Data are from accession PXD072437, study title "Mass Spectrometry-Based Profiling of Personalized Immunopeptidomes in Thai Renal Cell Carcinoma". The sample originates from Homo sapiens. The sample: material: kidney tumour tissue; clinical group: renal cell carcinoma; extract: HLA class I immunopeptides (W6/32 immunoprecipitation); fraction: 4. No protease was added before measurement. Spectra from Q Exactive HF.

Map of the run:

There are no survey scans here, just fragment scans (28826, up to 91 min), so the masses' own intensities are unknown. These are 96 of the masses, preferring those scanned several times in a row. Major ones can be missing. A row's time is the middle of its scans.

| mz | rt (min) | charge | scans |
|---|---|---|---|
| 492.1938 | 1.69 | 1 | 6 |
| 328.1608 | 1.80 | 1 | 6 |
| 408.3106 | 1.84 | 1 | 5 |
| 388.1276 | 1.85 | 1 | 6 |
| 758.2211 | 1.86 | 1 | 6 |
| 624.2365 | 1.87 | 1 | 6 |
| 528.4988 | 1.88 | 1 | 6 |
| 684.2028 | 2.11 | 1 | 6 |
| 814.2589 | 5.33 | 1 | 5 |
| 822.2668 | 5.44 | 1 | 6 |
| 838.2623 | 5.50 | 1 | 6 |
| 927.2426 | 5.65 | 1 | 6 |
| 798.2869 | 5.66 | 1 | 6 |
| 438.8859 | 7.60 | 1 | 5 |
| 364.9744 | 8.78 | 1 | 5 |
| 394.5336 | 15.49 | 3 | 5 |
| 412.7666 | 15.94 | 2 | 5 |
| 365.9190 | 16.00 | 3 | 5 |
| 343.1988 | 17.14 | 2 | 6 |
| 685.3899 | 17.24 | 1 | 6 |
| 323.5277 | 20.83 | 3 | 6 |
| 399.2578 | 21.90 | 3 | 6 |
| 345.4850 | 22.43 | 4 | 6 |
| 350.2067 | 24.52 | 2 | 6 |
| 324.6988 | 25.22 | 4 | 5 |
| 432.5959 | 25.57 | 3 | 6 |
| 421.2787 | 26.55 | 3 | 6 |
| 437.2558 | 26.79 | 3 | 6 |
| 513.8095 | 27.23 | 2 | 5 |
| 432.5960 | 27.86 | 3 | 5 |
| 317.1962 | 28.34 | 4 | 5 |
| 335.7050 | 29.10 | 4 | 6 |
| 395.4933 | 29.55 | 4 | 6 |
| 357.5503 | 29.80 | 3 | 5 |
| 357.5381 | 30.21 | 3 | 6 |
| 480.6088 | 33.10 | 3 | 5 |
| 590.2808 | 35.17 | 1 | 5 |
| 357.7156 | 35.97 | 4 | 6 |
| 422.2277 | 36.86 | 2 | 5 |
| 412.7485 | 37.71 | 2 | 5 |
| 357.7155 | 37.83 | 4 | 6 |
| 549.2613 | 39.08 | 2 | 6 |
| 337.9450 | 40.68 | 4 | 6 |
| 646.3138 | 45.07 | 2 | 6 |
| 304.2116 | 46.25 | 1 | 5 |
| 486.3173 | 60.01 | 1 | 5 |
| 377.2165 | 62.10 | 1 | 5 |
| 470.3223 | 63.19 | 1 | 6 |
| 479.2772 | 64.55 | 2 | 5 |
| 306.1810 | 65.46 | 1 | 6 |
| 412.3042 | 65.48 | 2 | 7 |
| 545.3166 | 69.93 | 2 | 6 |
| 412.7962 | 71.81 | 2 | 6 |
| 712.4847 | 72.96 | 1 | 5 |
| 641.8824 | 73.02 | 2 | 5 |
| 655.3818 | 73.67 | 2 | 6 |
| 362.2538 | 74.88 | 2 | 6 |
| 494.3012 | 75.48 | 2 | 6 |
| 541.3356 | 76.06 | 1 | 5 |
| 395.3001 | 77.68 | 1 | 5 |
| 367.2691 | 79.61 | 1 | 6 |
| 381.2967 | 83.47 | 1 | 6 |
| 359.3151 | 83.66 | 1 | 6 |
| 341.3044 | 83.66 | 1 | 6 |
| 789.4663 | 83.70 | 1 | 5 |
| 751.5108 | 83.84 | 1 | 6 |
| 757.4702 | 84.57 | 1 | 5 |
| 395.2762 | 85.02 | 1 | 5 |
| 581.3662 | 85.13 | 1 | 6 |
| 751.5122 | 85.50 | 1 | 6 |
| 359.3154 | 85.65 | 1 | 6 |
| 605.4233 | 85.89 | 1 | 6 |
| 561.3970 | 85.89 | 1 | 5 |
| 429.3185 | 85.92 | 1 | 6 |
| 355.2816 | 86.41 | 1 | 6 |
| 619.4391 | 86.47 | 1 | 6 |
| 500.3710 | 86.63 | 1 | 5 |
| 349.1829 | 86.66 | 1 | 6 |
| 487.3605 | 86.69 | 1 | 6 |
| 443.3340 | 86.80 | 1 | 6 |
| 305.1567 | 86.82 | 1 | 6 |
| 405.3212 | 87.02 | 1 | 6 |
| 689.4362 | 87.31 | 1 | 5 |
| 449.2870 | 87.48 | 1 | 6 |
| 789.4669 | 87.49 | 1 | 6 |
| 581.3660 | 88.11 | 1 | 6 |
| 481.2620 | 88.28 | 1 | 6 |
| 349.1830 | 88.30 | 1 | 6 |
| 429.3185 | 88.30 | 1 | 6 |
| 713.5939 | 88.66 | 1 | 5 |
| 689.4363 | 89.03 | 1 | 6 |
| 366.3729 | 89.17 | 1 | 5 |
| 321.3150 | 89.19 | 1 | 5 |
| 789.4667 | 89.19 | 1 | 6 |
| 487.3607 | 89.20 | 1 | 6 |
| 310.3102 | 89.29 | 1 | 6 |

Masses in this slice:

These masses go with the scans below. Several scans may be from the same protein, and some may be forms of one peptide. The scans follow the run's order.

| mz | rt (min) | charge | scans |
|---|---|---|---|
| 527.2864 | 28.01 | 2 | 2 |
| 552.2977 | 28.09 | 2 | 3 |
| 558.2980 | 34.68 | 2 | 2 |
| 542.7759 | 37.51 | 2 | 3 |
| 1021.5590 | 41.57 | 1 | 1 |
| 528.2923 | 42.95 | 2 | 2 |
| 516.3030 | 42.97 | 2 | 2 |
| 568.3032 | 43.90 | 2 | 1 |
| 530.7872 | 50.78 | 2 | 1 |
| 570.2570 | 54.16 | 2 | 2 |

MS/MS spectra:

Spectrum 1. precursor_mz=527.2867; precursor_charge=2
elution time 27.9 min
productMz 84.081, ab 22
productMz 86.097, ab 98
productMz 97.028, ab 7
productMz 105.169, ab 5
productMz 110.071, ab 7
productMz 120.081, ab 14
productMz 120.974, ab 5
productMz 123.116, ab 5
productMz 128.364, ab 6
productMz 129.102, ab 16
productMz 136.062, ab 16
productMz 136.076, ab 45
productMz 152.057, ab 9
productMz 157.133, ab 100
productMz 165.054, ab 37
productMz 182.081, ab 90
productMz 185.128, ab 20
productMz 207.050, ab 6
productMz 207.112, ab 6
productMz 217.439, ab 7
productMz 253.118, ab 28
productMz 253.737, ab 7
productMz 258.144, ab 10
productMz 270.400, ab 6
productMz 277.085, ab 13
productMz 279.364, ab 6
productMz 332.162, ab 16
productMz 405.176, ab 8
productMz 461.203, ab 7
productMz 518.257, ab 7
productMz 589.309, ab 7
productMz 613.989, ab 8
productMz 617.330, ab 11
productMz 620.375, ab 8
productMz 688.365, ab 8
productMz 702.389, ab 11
Matched peaks:
a2	157.133
immonium L/I	86.097
y1	182.081
immonium Y	136.076
y2	253.118
immonium K-NH3	84.081
b2	185.128
b3	332.162
int M[Oxidation]E	277.085
b6	702.389
int EK	258.144
int M[Oxidation]EK	405.176
b4	461.203
b5	589.309
Top candidate: AIM[Oxidation]EKLVAY, almost certain
Source protein: Aromatic-L-amino-acid decarboxylase (DDC, P20711)

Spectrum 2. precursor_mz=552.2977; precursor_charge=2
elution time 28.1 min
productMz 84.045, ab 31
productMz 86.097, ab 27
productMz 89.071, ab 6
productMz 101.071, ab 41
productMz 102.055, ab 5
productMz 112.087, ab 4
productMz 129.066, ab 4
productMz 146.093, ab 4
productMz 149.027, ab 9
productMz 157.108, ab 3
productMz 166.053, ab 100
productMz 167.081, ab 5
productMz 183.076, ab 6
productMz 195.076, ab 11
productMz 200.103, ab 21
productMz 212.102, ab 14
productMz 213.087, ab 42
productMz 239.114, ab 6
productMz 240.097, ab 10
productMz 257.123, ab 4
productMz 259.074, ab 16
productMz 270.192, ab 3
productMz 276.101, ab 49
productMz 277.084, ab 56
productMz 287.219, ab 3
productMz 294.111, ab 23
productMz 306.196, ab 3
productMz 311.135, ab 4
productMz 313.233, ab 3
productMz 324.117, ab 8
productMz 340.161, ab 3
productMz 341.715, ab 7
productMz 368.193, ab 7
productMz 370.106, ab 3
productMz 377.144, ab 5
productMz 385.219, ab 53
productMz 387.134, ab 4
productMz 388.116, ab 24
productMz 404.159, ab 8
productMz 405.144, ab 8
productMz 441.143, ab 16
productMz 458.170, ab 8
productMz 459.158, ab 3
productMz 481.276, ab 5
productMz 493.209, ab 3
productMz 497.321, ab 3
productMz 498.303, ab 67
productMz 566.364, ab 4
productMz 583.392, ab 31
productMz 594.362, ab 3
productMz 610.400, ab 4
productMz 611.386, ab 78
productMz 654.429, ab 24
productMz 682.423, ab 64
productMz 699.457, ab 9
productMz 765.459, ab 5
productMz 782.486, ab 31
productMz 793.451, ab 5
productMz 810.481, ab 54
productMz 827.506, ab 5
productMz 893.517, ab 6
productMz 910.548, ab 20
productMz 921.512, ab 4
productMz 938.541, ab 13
Matched peaks:
y1	166.053
b5	611.386
b4	498.303
b6	682.423
y2-NH3	277.084
b7	810.481
b3	385.219
y2-H2O	276.101
immonium Q	101.071
a7	782.486
a5	583.392
immonium Q-NH3	84.045
immonium L/I	86.097
a6	654.429
y2	294.111
int AQ	200.103
a8	910.548
b8	938.541
y3-NH3	405.144
y3-H2O	404.159
b3-NH3	368.193
b6^2+	341.715
b4-NH3	481.276
b7-NH3	793.451
y1-CH4SO	102.055
b8-NH3	921.512
immonium R-NH3	112.087
int QQ	257.123
b5^2+	306.196
y4	493.209
b5-NH3	594.362
b2	270.192
Top candidate: RLDLIAQQM[Oxidation], almost certain
Source protein: V-type proton ATPase subunit E 1 (ATP6V1E1, P36543)

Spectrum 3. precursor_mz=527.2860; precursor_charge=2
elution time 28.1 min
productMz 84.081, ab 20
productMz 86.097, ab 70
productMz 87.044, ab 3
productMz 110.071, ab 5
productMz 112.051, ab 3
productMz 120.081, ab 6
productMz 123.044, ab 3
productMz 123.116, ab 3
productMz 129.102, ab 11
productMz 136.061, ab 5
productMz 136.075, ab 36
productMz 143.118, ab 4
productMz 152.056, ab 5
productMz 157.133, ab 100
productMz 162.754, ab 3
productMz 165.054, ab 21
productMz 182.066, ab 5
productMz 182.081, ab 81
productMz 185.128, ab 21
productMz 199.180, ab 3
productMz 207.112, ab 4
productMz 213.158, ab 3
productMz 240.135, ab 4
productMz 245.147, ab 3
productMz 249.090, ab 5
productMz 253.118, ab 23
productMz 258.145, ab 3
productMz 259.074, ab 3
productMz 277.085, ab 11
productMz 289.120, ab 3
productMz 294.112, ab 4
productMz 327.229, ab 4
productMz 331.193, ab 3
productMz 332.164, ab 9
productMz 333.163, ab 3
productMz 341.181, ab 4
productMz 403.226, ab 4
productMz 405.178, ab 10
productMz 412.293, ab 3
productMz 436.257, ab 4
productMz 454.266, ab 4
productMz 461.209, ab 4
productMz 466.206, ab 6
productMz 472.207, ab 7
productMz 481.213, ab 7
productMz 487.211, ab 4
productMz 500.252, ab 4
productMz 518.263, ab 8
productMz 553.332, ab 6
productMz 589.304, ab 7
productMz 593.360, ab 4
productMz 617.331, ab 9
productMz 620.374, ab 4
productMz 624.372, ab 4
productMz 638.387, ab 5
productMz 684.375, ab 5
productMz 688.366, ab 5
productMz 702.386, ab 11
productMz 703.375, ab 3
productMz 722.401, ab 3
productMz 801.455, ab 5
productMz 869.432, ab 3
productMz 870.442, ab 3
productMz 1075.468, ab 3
The same precursor as scan 1 and at about the same time. The peaks in common include that scan's b2, b3, b4, b5, b6, y1 and y2.
Matched peaks:
a2	157.133
y1	182.081
immonium L/I	86.097
immonium Y	136.075
y2	253.118
b2	185.128
immonium K-NH3	84.081
b6	702.386
int M[Oxidation]E	277.085
int M[Oxidation]EK	405.178
b3	332.164
int IM[Oxidation]EK	518.263
b5	589.304
int M[Oxidation]E-CO	249.090
b6-CH4SO	638.387
b6-H2O	684.375
b7	801.455
b4	461.209
y5	593.360
int EK-H2O	240.135
int LV	213.158
int M[Oxidation]E-H2O	259.074
int EK	258.145
y6	722.401
int KLVA	412.293
y7	869.432
Top candidate: AIM[Oxidation]EKLVAY, almost certain
Source protein: Aromatic-L-amino-acid decarboxylase (DDC, P20711)

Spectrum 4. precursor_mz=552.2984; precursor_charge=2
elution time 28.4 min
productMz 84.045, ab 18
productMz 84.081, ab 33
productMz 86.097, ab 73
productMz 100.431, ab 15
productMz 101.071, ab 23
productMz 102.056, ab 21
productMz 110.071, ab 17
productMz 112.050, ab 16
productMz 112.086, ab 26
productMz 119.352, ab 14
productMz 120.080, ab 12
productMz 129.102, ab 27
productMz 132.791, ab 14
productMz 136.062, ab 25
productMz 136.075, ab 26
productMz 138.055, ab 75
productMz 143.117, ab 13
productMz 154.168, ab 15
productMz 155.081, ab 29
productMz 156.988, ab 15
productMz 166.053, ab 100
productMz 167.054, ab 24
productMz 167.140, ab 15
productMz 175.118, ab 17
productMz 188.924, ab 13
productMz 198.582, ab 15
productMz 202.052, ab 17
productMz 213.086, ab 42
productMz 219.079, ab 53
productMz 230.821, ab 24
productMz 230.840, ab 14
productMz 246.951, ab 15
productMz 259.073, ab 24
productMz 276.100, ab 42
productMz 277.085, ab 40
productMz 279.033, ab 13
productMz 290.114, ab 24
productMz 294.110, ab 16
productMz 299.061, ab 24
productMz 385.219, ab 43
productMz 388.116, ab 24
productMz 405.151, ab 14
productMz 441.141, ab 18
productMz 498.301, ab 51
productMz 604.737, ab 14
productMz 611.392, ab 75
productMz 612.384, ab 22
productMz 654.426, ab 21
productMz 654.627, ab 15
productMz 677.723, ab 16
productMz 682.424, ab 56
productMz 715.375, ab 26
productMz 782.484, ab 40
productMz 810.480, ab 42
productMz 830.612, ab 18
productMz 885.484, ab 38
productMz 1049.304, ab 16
Same precursor as scan 2 and at about the same time. Shared peaks include that scan's b3, b4, b5, b6, b7, y1 and y2.
Matched peaks:
y1	166.053
b5	611.392
immonium L/I	86.097
b6	682.424
b4	498.301
b3	385.219
y2-H2O	276.100
b7	810.480
a7	782.484
y2-NH3	277.085
immonium R-NH3	112.086
y1 13C	167.054
immonium Q	101.071
a6	654.426
y1-CH4SO	102.056
immonium Q-NH3	84.045
y2	294.110
Top candidate: RLDLIAQQM[Oxidation], almost certain
Source protein: V-type proton ATPase subunit E 1 (ATP6V1E1, P36543)

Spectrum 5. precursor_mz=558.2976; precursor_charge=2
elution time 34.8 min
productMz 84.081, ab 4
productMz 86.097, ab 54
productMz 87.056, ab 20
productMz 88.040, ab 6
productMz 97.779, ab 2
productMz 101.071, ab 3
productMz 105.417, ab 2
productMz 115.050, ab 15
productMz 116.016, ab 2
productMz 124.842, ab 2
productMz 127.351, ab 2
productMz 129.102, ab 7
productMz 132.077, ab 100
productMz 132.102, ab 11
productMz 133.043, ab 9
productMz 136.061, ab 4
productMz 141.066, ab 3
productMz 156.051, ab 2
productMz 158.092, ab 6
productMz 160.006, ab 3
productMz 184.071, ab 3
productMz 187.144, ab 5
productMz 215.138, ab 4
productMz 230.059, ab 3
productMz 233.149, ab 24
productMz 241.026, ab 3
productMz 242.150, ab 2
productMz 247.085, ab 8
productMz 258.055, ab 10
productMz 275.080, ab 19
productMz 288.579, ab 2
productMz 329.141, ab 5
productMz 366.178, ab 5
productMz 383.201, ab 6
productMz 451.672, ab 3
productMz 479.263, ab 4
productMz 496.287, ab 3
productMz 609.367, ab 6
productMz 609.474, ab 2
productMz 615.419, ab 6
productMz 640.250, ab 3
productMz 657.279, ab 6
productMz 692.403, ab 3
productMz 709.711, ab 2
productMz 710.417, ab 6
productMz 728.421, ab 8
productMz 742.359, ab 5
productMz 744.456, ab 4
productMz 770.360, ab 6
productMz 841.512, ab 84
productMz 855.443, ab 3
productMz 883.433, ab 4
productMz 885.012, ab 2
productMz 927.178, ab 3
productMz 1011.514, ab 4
Matched peaks:
y7	841.512
immonium L/I	86.097
y2	233.149
immonium N	87.056
b3	275.080
y1	132.102
b3-NH3	258.055
a3	247.085
int PERII	609.367
int PER	383.201
b7	770.360
y5	615.419
b6	657.279
int PERIIT	710.417
b6^2+	329.141
a7	742.359
y6	744.456
b8	883.433
y2-H2O	215.138
a8	855.443
int PERI	496.287
b6-NH3	640.250
Top candidate: GNCPERIITL, almost certain
Source protein: Poly(rC)-binding protein 1 (PCBP1, Q15365) (or a close relative)

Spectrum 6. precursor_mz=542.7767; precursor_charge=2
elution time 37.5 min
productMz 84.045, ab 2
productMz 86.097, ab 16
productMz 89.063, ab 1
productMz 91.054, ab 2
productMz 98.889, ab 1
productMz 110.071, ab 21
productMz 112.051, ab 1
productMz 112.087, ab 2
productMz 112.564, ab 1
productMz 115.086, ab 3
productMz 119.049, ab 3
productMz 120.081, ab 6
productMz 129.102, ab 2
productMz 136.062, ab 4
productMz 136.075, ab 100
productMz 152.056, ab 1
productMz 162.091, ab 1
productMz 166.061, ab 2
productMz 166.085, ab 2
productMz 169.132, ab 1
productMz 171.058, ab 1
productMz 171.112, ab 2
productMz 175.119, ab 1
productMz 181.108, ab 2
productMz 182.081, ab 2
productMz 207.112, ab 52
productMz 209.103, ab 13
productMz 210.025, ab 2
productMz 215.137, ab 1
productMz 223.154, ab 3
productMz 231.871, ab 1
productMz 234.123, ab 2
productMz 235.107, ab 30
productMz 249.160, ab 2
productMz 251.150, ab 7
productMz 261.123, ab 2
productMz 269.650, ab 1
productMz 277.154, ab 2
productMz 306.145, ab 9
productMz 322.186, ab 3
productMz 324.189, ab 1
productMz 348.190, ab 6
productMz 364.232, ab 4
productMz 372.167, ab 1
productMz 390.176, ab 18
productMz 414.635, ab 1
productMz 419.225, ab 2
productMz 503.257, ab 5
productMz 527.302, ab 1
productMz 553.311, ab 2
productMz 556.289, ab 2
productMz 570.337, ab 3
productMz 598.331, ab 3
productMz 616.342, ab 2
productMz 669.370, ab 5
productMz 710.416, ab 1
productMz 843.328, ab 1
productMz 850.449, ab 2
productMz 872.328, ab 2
Matched peaks:
immonium Y	136.075
a2	207.112
b2	235.107
immonium H	110.071
y3	390.176
immonium L/I	86.097
int HA	209.103
b3	306.145
int IH	251.150
int AYI	348.190
y4	503.257
int IIH	364.232
int IHA	322.186
int IH-CO	223.154
int AAYI	419.225
y7	850.449
y1	182.081
y5	616.342
int YI	277.154
int YI-CO	249.160
int HA-CO	181.108
y3-H2O	372.167
Top candidate: YAAYIIHAY, almost certain
Source protein: Toll-like receptor 3 (TLR3, O15455)

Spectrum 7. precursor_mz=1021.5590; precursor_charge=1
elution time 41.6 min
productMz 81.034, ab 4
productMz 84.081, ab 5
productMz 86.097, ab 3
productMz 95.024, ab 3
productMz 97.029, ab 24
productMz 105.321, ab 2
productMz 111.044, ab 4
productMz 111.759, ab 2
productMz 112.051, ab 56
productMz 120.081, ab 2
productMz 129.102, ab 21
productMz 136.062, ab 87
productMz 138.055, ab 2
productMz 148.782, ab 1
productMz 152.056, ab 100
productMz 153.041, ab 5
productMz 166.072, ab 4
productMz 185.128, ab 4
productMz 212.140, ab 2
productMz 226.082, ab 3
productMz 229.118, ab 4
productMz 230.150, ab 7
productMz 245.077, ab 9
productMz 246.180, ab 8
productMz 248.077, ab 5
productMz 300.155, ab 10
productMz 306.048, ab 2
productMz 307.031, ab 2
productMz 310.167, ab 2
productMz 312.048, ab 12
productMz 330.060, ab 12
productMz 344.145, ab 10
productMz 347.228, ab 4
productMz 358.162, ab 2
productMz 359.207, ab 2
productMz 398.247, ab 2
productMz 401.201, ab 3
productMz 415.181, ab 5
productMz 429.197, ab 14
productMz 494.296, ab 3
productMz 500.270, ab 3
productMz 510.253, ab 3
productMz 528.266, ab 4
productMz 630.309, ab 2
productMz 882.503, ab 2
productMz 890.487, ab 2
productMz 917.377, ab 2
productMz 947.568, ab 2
Matched peaks:
b4	429.197
b3	300.155
y2	246.180
immonium K-NH3	84.081
y3	347.228
b5	528.266
b2	185.128
immonium L/I	86.097
b5-H2O	510.253
y4	494.296
a5	500.270
a4	401.201
immonium F	120.081
Top candidate: ALDEVFTKV, highly likely
Source protein: Neudesin (NENF, Q9UMX5)

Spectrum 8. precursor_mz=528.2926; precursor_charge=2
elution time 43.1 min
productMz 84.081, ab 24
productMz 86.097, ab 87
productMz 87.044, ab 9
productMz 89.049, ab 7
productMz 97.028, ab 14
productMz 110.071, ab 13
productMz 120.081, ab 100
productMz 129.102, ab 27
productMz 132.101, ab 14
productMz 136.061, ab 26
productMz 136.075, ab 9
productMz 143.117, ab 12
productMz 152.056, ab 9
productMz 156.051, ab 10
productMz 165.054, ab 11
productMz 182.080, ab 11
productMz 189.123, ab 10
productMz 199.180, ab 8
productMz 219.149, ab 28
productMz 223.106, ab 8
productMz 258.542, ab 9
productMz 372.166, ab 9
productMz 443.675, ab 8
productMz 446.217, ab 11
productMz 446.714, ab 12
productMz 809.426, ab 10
Matched peaks: none made
Top candidate: none found

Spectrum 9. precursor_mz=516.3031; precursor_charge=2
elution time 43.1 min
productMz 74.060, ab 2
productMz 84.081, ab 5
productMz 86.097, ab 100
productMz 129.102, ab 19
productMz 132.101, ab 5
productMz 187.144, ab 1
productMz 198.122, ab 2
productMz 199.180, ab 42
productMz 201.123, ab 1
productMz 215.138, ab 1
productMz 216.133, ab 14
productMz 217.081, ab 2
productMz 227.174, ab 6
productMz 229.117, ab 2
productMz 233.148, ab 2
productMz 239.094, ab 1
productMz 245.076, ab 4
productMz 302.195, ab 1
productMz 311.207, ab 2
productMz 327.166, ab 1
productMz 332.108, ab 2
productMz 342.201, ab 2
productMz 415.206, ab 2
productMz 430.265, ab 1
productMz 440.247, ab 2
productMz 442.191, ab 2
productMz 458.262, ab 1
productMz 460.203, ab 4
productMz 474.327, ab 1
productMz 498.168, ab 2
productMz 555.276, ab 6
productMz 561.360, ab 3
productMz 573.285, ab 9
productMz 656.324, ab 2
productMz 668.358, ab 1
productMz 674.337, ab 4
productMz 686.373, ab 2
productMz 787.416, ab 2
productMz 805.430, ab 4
Matched peaks:
immonium L/I	86.097
a2	199.180
int SK	216.133
b2	227.174
immonium K-NH3	84.081
y1	132.101
y7	805.430
int DESK	460.203
int DE	245.076
y5	561.360
int SK-H2O	198.122
int DES	332.108
y2	233.148
int LD	229.117
immonium T	74.060
y7-H2O	787.416
b6	686.373
b3	342.201
int ES	217.081
b6-H2O	668.358
y4	474.327
y2-H2O	215.138
int ESKL	458.262
int SKLT	430.265
int LD-CO	201.123
Top candidate: LLDESKLTL, highly likely
Source protein: Band 4.1-like protein 4A (EPB41L4A, Q9HCS5)

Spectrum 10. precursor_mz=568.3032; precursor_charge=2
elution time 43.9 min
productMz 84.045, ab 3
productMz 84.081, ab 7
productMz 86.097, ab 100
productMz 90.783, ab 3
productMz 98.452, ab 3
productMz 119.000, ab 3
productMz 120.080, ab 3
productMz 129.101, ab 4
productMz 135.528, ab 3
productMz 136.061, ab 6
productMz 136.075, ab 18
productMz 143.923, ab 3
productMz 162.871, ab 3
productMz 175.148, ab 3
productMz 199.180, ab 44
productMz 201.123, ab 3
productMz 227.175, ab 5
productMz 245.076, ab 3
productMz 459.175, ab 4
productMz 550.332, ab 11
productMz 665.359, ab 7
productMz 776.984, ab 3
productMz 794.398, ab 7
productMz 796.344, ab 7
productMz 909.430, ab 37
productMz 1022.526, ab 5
Matched peaks:
immonium L/I	86.097
a2	199.180
y7	909.430
immonium Y	136.075
y4	550.332
y5	665.359
y6	794.398
b2	227.175
int DE	245.076
immonium E-H2O	84.045
Top candidate: LIDEDVYRL, almost certain
Source protein: Acidic fibroblast growth factor intracellular-binding protein (FIBP, O43427)

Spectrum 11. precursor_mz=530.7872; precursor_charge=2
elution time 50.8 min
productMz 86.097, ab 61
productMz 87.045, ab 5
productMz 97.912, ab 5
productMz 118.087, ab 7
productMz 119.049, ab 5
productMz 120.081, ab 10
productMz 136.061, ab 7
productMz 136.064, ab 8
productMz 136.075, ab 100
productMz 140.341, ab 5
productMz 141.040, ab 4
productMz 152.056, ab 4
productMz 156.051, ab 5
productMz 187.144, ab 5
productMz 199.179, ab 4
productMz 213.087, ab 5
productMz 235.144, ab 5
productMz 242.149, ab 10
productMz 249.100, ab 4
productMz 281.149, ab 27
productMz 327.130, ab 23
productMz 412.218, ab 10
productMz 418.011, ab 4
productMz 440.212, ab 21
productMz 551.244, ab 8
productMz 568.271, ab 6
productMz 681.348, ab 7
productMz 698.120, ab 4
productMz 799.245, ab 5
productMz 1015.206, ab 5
Matched peaks:
immonium Y	136.075
immonium L/I	86.097
y2	281.149
int PDN	327.130
int PDNI	440.212
b2	242.149
b5-NH3	551.244
y1	118.087
b6	681.348
b5	568.271
int PD	213.087
Top candidate: IQPDNIVYV, almost certain
Source protein: Signal recognition particle subunit SRP54 (SRP54, P61011)

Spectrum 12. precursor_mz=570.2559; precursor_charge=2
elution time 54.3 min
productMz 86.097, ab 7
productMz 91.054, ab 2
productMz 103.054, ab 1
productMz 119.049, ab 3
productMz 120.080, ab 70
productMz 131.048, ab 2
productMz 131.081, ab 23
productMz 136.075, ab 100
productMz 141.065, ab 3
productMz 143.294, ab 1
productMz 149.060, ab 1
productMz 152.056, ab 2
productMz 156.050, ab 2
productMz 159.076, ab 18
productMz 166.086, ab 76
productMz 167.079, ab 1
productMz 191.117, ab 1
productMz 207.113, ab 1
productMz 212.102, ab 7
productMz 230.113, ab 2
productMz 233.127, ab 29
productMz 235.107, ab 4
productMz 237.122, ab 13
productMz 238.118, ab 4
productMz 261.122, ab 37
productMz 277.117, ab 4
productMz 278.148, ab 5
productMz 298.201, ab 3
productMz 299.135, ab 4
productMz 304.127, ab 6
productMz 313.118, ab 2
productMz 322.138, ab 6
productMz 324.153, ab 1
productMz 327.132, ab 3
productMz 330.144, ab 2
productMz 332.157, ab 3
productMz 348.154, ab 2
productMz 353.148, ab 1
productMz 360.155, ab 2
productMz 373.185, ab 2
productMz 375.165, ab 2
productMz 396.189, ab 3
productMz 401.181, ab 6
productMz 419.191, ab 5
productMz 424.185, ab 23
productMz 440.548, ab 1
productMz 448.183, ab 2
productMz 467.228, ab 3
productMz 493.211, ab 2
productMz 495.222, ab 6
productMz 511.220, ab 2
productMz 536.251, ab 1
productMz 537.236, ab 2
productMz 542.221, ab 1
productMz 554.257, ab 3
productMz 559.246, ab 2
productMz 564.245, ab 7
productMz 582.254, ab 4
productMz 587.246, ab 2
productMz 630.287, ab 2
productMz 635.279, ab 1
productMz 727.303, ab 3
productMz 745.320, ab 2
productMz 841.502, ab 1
Matched peaks:
immonium Y	136.075
y1	166.086
immonium F	120.080
int YP	261.122
int YP-CO	233.127
int YPY	424.185
a2	131.081
b2	159.076
y2	237.122
int ASA-H2O	212.102
b5-H2O	564.245
b4-H2O	401.181
b3-H2O	304.127
b3	322.138
int AYPY	495.222
b4	419.191
b5	582.254
int YY-CO	299.135
int AY	235.107
int YY	327.132
a5	554.257
b6-H2O	727.303
b2-H2O	141.065
int AYP	332.157
b6	745.320
int YPYY	587.246
int ASA	230.113
int AY-CO	207.113
y3	324.153
Top candidate: SAYPYYASAF, almost certain
Source protein: Dolichyl-diphosphooligosaccharide--protein glycosyltransferase 48 kDa subunit (DDOST, P39656)

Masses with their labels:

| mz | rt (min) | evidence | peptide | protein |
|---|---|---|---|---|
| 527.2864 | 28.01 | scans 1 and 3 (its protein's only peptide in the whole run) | AIM[Oxidation]EKLVAY | DDC (rests on one peptide) |
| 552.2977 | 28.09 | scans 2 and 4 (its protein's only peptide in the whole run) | RLDLIAQQM[Oxidation] | ATP6V1E1 (rests on one peptide) |
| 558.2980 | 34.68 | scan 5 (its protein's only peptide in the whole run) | GNCPERIITL | PCBP1 (or a close relative) (rests on one peptide) |
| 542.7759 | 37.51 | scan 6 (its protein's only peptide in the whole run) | YAAYIIHAY | TLR3 (rests on one peptide) |
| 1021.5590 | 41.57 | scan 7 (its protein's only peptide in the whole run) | ALDEVFTKV | NENF (rests on one peptide) |
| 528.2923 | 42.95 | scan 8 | not assigned | - |
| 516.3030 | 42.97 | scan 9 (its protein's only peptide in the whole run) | LLDESKLTL | EPB41L4A (rests on one peptide) |
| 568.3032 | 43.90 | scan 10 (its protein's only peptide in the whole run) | LIDEDVYRL | FIBP (rests on one peptide) |
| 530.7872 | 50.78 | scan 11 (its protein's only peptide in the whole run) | IQPDNIVYV | SRP54 (rests on one peptide) |
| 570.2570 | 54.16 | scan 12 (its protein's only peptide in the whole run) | SAYPYYASAF | DDOST (rests on one peptide) |